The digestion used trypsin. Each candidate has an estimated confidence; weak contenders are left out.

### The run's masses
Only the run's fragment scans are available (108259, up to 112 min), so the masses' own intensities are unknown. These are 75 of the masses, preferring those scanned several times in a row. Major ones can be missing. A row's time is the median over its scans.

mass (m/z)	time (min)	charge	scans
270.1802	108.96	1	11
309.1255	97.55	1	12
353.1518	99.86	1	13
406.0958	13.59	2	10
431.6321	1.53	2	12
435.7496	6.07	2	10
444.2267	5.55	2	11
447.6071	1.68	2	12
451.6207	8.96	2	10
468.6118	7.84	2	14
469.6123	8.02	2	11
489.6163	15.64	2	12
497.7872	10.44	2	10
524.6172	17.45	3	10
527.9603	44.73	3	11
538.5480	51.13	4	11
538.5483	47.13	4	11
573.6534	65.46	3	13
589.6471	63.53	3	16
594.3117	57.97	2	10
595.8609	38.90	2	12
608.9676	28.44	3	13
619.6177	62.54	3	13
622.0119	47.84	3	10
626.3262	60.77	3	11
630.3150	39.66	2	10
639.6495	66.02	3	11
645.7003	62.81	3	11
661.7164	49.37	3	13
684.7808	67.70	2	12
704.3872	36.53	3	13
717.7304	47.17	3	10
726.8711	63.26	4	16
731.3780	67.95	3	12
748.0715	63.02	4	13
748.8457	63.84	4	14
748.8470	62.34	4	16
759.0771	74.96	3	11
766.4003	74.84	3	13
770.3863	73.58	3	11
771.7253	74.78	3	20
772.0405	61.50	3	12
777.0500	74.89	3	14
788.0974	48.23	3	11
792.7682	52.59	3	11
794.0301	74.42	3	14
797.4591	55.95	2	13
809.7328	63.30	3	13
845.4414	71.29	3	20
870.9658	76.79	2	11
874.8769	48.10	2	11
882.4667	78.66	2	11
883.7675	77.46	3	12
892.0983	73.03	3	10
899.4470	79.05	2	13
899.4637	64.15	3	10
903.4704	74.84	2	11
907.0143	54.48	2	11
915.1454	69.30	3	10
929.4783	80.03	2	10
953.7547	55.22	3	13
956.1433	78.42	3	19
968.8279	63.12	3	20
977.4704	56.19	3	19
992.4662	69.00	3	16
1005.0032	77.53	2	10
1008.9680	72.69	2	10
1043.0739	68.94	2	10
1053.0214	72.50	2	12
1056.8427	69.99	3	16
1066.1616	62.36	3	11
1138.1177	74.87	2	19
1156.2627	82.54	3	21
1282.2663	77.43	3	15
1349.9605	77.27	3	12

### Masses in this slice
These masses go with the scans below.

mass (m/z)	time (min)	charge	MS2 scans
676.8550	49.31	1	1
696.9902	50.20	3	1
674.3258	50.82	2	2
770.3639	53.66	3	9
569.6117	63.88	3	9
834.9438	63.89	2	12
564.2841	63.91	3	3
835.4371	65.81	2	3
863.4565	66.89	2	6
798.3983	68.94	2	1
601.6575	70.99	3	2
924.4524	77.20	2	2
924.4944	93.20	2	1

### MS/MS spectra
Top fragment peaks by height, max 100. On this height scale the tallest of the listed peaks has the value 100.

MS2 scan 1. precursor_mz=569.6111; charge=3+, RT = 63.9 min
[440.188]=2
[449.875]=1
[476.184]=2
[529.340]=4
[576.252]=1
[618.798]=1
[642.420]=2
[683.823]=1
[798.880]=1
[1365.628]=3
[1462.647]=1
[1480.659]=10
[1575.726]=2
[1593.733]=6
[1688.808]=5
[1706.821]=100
Fragment ions:
mz,ion
529.34,y5
618.80,y12^2
642.42,y6
1365.63,y13
1462.65,y14-H2O
1480.66,y14
1575.73,y15-H2O
1593.73,y15
1706.82,parent
Proposed peptide: LLDEAQAGDNIGALLR + a calcium ion in place of two protons (+37.947 Da) (site open)
Chance of being right: 40%
Close rivals: other, probability 60%

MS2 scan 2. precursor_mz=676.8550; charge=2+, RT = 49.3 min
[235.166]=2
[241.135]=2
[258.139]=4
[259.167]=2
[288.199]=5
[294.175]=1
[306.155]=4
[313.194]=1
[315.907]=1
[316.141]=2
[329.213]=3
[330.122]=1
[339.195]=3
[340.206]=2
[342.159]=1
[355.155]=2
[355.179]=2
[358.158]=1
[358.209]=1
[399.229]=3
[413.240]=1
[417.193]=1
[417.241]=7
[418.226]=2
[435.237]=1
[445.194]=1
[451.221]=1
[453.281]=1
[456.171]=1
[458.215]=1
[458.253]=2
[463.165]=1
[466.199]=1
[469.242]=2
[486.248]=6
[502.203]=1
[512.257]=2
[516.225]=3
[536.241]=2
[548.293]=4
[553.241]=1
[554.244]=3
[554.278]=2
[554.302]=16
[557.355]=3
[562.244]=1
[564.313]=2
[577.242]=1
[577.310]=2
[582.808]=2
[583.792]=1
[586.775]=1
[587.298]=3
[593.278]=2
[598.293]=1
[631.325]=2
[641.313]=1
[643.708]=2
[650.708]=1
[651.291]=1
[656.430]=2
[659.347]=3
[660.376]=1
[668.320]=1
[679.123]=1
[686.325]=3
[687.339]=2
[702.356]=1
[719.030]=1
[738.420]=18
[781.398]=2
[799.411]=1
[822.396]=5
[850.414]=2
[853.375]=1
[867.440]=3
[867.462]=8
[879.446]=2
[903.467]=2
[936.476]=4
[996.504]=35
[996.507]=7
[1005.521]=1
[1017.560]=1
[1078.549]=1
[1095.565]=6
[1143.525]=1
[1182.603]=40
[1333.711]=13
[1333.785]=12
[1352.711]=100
Fragment ions:
mz,ion
258.14,b3
288.20,y2
339.20,b4-H2O
358.16,int. VEE
399.23,y3-H2O
417.24,y3
486.25,b5
548.29,y9^2
554.30,y4
582.81,y10-H2O^2
668.32,b7-H2O
686.33,b7
738.42,y6
781.40,b8-H2O
799.41,b8
867.46,y7
936.48,b9
996.51,y8
1078.55,y9-NH3
1095.57,y9
1182.60,y10
1352.71,parent
Proposed peptide: GISVEEAIHELR
Chance of being right: 99%

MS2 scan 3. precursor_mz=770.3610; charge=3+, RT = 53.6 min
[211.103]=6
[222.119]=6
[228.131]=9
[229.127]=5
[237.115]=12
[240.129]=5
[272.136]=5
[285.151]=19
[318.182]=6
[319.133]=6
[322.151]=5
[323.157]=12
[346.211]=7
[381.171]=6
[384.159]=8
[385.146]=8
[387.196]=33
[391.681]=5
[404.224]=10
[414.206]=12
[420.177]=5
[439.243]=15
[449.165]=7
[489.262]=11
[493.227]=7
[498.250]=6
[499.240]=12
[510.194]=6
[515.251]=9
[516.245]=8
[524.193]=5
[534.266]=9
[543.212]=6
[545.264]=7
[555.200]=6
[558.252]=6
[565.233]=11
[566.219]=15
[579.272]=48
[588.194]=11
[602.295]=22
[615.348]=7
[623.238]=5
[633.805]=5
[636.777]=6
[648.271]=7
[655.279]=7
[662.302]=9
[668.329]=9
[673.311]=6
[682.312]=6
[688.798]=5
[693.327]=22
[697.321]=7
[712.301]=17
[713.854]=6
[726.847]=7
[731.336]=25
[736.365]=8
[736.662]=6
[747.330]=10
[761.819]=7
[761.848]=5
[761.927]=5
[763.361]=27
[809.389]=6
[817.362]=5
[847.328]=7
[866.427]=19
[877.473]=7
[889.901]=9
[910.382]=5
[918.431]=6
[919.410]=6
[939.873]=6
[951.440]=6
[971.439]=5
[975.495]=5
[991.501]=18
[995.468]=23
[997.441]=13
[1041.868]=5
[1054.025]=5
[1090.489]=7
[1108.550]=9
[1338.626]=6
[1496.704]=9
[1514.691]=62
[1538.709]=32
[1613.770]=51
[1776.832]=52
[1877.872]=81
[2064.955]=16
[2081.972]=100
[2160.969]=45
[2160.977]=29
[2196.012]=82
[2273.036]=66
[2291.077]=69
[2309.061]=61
Fragment ions:
mz,ion
211.10,b2-NH3
228.13,b2
285.15,b3
414.21,b4-H2O
439.24,y7^2
489.26,y4
493.23,int. TYVE
515.25,b5-H2O
516.25,b5-NH3
633.81,y10-H2O^2
693.33,y11^2
877.47,y7
975.50,y8-NH3
1496.70,y12-H2O
1514.69,y12
1613.77,y13
1776.83,y14
1877.87,y15
2064.96,y17-NH3
2081.97,y17
2196.01,y18
Proposed peptide: INGFTYVETEYDPYKNEVK
Chance of being right: 99%

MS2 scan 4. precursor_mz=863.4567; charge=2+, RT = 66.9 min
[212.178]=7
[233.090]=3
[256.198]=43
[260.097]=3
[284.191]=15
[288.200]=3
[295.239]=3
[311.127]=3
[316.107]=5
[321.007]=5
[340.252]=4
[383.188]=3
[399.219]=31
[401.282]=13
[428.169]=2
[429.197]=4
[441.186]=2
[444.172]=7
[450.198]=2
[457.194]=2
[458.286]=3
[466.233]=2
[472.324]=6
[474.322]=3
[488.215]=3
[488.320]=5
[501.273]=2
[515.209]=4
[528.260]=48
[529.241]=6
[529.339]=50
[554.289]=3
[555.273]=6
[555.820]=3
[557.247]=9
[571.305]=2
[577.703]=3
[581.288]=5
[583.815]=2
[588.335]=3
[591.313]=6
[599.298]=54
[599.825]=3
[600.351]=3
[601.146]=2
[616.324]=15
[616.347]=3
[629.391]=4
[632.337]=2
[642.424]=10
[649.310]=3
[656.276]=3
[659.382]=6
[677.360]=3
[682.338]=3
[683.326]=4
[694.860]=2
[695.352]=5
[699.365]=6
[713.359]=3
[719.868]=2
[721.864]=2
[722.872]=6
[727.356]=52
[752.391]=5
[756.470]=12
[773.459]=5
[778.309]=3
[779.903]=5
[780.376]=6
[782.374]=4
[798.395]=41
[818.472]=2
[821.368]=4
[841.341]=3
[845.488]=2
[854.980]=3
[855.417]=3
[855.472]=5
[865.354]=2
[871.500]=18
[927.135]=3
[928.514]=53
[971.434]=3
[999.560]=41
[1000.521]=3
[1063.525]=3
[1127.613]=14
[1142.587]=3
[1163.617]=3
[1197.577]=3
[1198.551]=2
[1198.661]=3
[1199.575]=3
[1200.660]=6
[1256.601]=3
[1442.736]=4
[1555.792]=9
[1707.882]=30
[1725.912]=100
Fragment ions:
mz,ion
256.20,a2
284.19,b2
288.20,y2
399.22,b3
401.28,y3
429.20,int. LDEA
444.17,int. DEAQ
472.32,y4
528.26,b4
529.34,y5
571.31,a5
581.29,b5-H2O
591.31,y12-NH3^2
599.30,b5
599.83,y12^2
642.42,y6
699.37,a6
713.36,y14-NH3^2
721.86,y14^2
727.36,b6
756.47,y7
780.38,b7-H2O
798.40,b7
855.42,b8
871.50,y8
928.51,y9
999.56,y10
1127.61,y11
1197.58,b11
1198.66,y12
1442.74,y14
1555.79,y15
Proposed peptide: (cam)-LLDEAQAGDNIGALLR
Chance of being right: 90%

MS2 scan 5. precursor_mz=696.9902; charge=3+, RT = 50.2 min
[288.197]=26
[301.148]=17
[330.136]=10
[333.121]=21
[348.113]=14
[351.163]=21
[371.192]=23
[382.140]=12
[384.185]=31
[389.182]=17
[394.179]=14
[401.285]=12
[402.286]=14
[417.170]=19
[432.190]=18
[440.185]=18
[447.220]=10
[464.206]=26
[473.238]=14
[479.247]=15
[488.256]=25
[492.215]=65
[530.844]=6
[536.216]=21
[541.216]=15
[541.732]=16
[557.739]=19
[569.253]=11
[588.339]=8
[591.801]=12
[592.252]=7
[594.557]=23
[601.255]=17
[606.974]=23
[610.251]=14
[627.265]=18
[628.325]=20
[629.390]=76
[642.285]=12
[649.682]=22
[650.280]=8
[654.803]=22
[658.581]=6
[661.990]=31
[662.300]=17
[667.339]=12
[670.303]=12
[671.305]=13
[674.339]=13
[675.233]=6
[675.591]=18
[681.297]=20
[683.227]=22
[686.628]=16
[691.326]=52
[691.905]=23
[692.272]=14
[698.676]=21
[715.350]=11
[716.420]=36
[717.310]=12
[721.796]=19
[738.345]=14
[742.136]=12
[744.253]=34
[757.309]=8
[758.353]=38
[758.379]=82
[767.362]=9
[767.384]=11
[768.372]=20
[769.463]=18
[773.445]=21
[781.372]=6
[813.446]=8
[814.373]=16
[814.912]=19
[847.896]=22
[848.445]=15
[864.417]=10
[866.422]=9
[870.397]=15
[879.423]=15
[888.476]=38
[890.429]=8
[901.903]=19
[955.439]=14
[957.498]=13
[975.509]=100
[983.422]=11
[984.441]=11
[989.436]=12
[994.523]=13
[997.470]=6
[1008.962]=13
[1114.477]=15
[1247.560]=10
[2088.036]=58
Fragment ions:
mz,ion
288.20,y2
333.12,int. GGMS
401.29,y3
440.19,b4
479.25,y9-H2O^2
488.26,y9^2
492.22,b11^2
557.74,b12^2
592.25,b13-H2O^2
601.26,b13^2
629.39,y5
691.33,parent-NH3^3
716.42,y6
721.80,b16-H2O^2
738.35,b8
773.45,y7
781.37,y16-NH3^2
888.48,y8
955.44,a11
957.50,y9-H2O
975.51,y9
983.42,b11
1114.48,b12
Proposed peptide: TSNHAGGIMGGMSDGSDIILR
Chance of being right: 90%

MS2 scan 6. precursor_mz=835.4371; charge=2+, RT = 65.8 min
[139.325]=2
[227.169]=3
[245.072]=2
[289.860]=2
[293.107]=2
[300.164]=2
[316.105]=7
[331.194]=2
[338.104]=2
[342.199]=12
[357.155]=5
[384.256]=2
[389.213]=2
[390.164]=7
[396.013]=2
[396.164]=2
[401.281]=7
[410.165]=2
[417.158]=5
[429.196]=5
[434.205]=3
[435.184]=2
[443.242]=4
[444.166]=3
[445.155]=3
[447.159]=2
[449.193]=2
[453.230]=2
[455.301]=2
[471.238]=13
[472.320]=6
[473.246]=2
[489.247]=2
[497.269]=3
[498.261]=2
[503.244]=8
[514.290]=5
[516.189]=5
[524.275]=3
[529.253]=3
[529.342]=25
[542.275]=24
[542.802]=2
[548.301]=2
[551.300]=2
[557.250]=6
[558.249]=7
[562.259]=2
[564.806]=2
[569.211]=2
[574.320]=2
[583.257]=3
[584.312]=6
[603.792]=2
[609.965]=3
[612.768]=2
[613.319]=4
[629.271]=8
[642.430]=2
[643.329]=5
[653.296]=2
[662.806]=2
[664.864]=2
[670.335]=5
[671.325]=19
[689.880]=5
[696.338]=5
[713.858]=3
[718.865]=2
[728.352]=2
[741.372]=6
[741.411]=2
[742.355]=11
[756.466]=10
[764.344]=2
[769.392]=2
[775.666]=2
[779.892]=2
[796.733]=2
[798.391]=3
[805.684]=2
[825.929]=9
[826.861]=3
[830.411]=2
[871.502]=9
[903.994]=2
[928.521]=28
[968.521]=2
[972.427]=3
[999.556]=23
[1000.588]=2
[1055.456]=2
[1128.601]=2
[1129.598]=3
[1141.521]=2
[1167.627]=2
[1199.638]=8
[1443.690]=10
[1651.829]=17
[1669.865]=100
Against scan 4, the neutral mass is about 56.04 Da lighter. Shared peaks include that scan's y3, y4, y5, y6, y7, y8, y9 and y10. Moved by the same mass: that scan's b6 to 671.33, b7 to 742.36, b11 to 1141.52.
Fragment ions:
mz,ion
227.17,b2
342.20,b3
384.26,y3-NH3
401.28,y3
429.20,int. LDEA
445.16,int. DEAQ(deam)
453.23,b4-H2O
455.30,y4-NH3
471.24,b4
472.32,y4
524.28,b5-H2O
529.34,y5
542.28,b5
564.81,y11^2
642.43,y6
643.33,a6
653.30,b6-H2O
671.33,b6
713.86,y14-NH3^2
742.36,b7
756.47,y7
871.50,y8
928.52,y9
999.56,y10
1128.60,y11
1141.52,b11
1199.64,y12
1443.69,y14
1669.87,parent
Proposed peptide: LLDEAQ(deam)AGDNIGALLR
Chance of being right: 99%

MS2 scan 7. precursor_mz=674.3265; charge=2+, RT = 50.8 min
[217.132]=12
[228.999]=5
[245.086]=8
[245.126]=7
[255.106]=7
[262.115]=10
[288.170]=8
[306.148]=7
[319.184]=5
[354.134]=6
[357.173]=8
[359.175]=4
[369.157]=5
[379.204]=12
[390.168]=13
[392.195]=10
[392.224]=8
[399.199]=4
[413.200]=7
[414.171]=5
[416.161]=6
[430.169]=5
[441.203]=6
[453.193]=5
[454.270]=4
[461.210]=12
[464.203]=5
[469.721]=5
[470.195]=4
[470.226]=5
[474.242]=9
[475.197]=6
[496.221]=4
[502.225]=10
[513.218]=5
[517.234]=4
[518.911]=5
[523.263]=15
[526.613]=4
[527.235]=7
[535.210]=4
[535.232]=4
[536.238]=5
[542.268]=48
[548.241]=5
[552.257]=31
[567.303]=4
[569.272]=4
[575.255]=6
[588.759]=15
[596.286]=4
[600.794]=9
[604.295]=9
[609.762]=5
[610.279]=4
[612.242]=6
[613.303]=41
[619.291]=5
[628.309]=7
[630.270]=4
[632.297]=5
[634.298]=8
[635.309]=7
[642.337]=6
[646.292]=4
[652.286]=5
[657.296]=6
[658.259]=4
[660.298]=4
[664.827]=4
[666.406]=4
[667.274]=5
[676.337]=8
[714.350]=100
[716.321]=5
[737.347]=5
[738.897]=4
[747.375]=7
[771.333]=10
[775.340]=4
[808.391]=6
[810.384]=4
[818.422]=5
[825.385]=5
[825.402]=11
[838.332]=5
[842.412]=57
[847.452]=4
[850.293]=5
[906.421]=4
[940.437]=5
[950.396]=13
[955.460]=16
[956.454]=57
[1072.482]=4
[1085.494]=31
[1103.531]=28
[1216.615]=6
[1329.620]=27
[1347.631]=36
Fragment ions:
mz,ion
217.13,a2
245.13,b2
262.12,int. FN
379.20,y3
392.20,b3
413.20,y7-NH3^2
469.72,y8-H2O^2
470.23,y8-NH3^2
542.27,y4
552.26,y9^2
596.29,y5-NH3
613.30,y5
634.30,b5
714.35,y6
825.39,y7-NH3
842.41,y7
956.45,y8
1085.49,y9-H2O
1103.53,y9
1216.62,y10
Proposed peptide: MIFNQTAYFGR
Chance of being right: 99%

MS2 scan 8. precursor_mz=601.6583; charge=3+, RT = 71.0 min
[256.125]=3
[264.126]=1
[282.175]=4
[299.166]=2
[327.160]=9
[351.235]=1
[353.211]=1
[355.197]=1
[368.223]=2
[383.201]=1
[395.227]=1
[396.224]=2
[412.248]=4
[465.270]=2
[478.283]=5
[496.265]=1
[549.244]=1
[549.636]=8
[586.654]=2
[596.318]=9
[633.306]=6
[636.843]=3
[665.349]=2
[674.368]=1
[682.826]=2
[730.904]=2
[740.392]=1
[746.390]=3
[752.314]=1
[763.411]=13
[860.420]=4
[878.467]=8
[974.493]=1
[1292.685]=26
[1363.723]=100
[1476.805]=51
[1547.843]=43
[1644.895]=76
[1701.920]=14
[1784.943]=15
Fragment ions:
mz,ion
256.13,b3
327.16,b4
478.28,y3
496.27,y8^2
596.32,y10^2
633.31,y5-NH3
746.39,y6-NH3
763.41,y6
974.49,y8-NH3
1292.69,y11
1363.72,y12
1476.81,y13
1547.84,y14
1644.90,y15
1701.92,y16
Proposed peptide: TGPAIATSLIDLGDRFR
Chance of being right: 99%

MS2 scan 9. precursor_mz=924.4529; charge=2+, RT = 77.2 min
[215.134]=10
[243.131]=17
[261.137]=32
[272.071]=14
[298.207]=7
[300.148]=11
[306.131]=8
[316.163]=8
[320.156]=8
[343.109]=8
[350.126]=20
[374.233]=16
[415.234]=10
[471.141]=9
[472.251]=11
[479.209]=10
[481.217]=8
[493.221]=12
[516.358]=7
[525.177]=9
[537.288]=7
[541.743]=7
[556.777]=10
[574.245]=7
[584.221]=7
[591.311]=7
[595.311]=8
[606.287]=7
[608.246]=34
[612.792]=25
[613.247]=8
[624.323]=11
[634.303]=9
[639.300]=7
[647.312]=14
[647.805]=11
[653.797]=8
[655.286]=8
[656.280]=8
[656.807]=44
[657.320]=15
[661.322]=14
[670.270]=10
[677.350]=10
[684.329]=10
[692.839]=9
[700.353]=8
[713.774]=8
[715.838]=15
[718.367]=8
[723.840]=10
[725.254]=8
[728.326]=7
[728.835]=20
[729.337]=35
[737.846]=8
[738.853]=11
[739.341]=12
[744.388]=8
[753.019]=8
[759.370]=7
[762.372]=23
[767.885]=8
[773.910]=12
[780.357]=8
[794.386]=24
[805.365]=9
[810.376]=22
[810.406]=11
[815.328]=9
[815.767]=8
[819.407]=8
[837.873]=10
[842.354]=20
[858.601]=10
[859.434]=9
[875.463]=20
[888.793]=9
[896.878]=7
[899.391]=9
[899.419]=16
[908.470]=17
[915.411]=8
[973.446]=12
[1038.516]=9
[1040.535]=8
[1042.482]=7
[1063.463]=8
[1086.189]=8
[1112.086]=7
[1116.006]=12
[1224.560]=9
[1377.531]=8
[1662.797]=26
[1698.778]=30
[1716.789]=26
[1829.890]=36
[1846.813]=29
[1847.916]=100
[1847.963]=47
Fragment ions:
mz,ion
243.13,y2-H2O
261.14,y2
374.23,y3
472.25,b4-H2O
479.21,int. DSYL
537.29,y4
612.79,b11^2
624.32,y5
647.31,b12-H2O^2
647.81,b12-NH3^2
661.32,b6
728.84,b13-H2O^2
729.34,b13-NH3^2
737.85,b13^2
739.34,y6
762.37,b7
794.39,b14^2
810.38,y7
875.46,b8
973.45,y8
1038.52,b9
1224.56,b11
1698.78,b15-H2O
1716.79,b15
Proposed peptide: DVFKGNTLYADSYLEI
Chance of being right: 99%

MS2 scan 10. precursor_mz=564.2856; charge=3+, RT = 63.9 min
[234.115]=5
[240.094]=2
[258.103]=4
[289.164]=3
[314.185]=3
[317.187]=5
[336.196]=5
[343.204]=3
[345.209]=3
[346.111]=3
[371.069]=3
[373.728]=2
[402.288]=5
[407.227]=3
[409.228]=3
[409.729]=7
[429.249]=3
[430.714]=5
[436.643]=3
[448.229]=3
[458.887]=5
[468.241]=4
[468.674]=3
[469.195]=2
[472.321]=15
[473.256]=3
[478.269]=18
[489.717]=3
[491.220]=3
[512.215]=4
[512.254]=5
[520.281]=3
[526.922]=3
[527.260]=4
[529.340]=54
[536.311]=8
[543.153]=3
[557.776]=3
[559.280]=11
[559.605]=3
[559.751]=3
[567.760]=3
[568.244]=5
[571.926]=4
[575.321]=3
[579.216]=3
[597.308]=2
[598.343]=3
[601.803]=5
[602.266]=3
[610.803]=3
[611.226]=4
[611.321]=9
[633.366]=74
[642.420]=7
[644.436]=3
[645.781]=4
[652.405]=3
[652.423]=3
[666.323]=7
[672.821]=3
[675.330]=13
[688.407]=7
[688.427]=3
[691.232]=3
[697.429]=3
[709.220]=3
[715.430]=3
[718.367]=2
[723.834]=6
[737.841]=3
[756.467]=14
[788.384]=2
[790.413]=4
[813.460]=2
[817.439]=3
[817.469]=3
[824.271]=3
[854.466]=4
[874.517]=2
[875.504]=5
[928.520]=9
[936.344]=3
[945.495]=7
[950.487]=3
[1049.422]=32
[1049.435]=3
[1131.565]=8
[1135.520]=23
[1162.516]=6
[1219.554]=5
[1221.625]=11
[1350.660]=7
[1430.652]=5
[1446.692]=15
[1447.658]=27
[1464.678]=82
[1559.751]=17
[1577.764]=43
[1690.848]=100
Relative to scan 4, this peptide measures about 35.06 Da lighter. Shared peaks include scan 4's y4, y5, y6, y7 and y9. Shifted by that mass: that scan's b11 to 1162.52.
Fragment ions:
mz,ion
472.32,y4
529.34,y5
642.42,y6
666.32,y13-H2O^2
675.33,y13^2
723.83,y14-H2O^2
756.47,y7
854.47,y8-NH3
928.52,y9
1049.44,b10
1162.52,b11
1219.55,b12
1446.69,y14-H2O
1447.66,y14-NH3
1464.68,y14
1559.75,y15-H2O
1577.76,y15
1690.85,parent
Proposed peptide: LLDEAQAGDNIGALLR, carrying a sodium ion in place of a proton (+21.982 Da) at an undetermined site
Chance of being right: 90%

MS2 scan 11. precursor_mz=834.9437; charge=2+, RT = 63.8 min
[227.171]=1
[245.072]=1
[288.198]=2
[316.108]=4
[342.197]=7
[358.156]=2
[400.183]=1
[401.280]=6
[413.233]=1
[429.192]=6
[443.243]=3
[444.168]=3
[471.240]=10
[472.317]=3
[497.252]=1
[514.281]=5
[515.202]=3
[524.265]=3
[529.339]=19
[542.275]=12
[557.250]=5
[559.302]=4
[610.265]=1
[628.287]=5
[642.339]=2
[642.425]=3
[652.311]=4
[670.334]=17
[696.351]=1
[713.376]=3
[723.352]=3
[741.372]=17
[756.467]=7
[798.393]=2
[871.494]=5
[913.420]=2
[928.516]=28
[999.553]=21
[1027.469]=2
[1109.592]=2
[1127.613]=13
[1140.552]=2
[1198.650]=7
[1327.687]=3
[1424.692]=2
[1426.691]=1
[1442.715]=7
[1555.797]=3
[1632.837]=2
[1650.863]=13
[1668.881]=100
Compared with scan 4, the neutral mass is about 57.03 Da lighter. Recurring here: that scan's y7, y8, y9, y10, y11, y12, y14 and y15. Shifted by that mass: scan 4's b2 to 227.17, b3 to 342.20, b4 to 471.24, b5 to 542.28, b6 to 670.33.
Fragment ions:
mz,ion
227.17,b2
288.20,y2
342.20,b3
358.16,int. LDE
400.18,int. EAQA
401.28,y3
429.19,int. LDEA
444.17,int. DEAQ
471.24,b4
472.32,y4
514.28,a5
524.27,b5-H2O
529.34,y5
542.28,b5
642.34,a6
642.43,y6
670.33,b6
713.38,a7
723.35,b7-H2O
741.37,b7
756.47,y7
798.39,b8
871.49,y8
913.42,b9
928.52,y9
999.55,y10
1027.47,b10
1109.59,y11-H2O
1127.61,y11
1140.55,b11
1198.65,y12
1327.69,y13
1424.69,y14-H2O
1442.72,y14
1555.80,y15
1668.88,parent
Proposed peptide: LLDEAQAGDNIGALLR
Chance of being right: 99%

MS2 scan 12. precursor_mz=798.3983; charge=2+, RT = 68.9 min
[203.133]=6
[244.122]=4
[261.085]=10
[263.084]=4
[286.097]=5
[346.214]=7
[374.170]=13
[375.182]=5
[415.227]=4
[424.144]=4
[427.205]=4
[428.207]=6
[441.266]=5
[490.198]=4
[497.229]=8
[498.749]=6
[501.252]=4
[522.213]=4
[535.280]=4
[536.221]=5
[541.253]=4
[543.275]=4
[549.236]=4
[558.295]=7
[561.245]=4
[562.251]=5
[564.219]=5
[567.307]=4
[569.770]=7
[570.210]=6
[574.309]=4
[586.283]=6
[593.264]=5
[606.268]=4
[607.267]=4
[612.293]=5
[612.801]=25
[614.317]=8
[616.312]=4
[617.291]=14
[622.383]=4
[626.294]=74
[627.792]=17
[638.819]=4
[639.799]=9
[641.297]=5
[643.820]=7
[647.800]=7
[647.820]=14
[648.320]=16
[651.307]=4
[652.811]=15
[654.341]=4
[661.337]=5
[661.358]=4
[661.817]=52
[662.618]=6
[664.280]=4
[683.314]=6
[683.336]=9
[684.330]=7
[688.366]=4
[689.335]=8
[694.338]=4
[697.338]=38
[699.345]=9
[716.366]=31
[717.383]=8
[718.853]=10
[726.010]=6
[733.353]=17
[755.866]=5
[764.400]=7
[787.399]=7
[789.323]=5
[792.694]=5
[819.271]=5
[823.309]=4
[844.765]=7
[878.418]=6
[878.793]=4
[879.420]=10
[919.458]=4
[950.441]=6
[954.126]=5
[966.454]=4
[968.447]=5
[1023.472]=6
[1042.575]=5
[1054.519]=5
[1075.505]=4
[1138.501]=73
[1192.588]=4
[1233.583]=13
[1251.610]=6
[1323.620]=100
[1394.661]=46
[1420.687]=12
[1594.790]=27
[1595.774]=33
Fragment ions:
mz,ion
261.09,b2
374.17,b3
561.25,b10-NH3^2
617.29,b5
626.29,b11^2
652.81,b12-H2O^2
661.82,b12^2
688.37,a6
697.34,b13^2
699.35,b6-NH3
716.37,b6
717.38,y8
879.42,b7
966.45,b8
1023.47,b9
1138.50,b10
1233.58,b11-H2O
1251.61,b11
Proposed peptide: MELDKVYSGDIAAAI
Chance of being right: 99%

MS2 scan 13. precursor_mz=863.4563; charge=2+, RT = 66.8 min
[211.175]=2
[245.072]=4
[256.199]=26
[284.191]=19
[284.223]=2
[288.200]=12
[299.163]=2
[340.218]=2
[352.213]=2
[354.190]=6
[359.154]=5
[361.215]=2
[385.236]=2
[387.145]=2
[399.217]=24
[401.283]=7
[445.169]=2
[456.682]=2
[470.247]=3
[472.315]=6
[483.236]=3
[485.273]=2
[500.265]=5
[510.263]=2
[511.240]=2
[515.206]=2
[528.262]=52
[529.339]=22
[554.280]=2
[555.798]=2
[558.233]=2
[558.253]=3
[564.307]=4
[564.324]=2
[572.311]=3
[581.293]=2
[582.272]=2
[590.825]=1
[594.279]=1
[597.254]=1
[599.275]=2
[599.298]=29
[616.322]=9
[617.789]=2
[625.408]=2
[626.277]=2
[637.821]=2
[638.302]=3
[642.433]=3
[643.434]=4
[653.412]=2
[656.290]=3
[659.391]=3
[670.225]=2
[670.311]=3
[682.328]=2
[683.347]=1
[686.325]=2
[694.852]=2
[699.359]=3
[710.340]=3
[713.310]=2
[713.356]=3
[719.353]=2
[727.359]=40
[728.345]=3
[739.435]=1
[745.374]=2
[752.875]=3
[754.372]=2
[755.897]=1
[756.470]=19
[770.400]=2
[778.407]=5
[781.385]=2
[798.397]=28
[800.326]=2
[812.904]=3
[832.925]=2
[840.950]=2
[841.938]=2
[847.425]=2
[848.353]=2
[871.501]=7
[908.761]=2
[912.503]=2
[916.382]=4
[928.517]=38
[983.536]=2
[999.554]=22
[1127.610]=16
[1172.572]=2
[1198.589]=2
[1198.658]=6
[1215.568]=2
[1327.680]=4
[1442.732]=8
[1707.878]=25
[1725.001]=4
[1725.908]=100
Same precursor as scan 4 and at about the same time. The peaks in common include scan 4's y6, y7, y8, y9, y10, y11, y12 and y14.
Fragment ions:
mz,ion
256.20,a2
284.19,b2
288.20,y2
399.22,b3
401.28,y3
472.32,y4
500.27,a4
510.26,b4-H2O
528.26,b4
529.34,y5
555.80,y11-NH3^2
564.31,y11^2
581.29,b5-H2O
590.83,y12-H2O^2
599.30,b5
625.41,y6-NH3
642.43,y6
699.36,a6
710.34,b6-NH3
713.36,y14-NH3^2
727.36,b6
739.44,y7-NH3
756.47,y7
770.40,a7
778.41,y15^2
781.39,b7-NH3
798.40,b7
871.50,y8
928.52,y9
999.55,y10
1127.61,y11
1198.66,y12
1327.68,y13
1442.73,y14
1725.91,parent
Proposed peptide: (cam)-LLDEAQAGDNIGALLR
Chance of being right: 90%

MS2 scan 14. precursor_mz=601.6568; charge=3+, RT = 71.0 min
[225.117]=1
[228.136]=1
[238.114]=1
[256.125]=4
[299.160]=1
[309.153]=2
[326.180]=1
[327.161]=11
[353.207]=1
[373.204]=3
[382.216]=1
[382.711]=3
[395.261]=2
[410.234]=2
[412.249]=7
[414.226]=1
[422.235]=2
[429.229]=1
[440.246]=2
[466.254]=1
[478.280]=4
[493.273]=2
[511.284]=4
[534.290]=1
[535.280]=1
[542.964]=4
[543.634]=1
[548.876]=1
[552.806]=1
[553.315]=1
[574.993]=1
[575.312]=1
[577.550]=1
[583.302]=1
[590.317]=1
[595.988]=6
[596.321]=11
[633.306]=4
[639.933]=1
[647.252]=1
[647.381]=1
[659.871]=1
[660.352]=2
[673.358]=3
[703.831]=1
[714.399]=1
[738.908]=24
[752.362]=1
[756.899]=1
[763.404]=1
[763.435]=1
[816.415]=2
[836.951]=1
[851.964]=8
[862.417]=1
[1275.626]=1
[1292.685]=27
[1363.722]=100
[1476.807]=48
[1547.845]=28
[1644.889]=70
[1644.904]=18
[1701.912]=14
Same precursor as scan 8 and at about the same time. Shared peaks include scan 8's y6, y10^2, y11, y12, y13, y14, y15 and y16.
Fragment ions:
mz,ion
228.14,a3
238.11,b3-H2O
256.13,b3
309.15,b4-H2O
327.16,b4
373.20,y6-H2O^2
382.22,y6^2
412.25,a5
422.24,b5-H2O
429.23,int. SLID
440.25,b5
478.28,y3
493.27,b6-H2O
511.28,b6
552.81,y9^2
595.99,parent-NH3^3
596.32,y10^2
633.31,y5-NH3
673.36,y12-H2O^2
738.91,y13^2
763.40,y6
1292.69,y11
1363.72,y12
1476.81,y13
1547.85,y14
1644.90,y15
1701.91,y16
Proposed peptide: TGPAIATSLIDLGDRFR
Chance of being right: 99%

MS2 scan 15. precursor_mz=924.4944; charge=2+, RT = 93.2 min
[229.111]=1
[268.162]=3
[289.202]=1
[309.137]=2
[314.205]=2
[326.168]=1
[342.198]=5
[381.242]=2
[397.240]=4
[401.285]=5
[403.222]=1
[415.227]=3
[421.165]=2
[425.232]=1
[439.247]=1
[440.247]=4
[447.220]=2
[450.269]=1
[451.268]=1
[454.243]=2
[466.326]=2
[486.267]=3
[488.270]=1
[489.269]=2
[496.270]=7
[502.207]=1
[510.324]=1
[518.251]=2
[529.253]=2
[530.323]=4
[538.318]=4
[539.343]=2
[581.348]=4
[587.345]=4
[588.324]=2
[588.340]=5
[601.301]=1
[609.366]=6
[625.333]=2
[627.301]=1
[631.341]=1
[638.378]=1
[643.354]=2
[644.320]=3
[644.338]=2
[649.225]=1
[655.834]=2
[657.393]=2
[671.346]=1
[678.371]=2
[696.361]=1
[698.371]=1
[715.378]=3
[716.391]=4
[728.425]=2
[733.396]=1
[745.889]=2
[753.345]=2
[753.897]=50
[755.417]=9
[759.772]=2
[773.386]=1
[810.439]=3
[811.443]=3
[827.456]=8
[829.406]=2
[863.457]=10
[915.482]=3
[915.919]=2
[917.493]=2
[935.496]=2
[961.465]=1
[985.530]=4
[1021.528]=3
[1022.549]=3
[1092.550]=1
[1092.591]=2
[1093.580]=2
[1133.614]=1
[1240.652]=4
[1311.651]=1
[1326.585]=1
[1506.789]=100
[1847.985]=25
Fragment ions:
mz,ion
268.16,int. PVA
314.21,a3
326.17,int. DIP
342.20,b3
401.29,y3
439.25,b4
486.27,int. PVAFA
510.32,a5
530.32,y4
538.32,b5
587.35,y5
609.37,b6
655.83,y12^2
696.36,y13-H2O^2
698.37,y6-H2O
716.39,y6
753.90,y14^2
810.44,y15^2
827.46,b8
863.46,y7
915.48,parent-H2O^2
985.53,b10
1021.53,y9
1092.55,y10
1506.79,y14
1847.99,parent
Proposed peptide: IDIPVAFASAFEGEIIR
Chance of being right: 99%

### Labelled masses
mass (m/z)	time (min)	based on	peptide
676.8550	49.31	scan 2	GISVEEAIHELR
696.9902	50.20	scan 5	TSNHAGGIMGGMSDGSDIILR
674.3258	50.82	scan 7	MIFNQTAYFGR
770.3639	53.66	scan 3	INGFTYVETEYDPYKNEVK
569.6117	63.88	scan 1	LLDEAQAGDNIGALLR + a calcium ion in place of two protons (+37.947 Da) (site open) (only a guess)
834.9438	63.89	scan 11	LLDEAQAGDNIGALLR
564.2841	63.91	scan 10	LLDEAQAGDNIGALLR and a sodium ion in place of a proton (+21.982 Da), position not fixed by the fragments
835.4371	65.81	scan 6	LLDEAQ(deam)AGDNIGALLR
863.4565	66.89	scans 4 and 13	(cam)-LLDEAQAGDNIGALLR
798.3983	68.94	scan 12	MELDKVYSGDIAAAI
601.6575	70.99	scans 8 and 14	TGPAIATSLIDLGDRFR
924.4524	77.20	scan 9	DVFKGNTLYADSYLEI
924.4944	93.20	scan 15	IDIPVAFASAFEGEIIR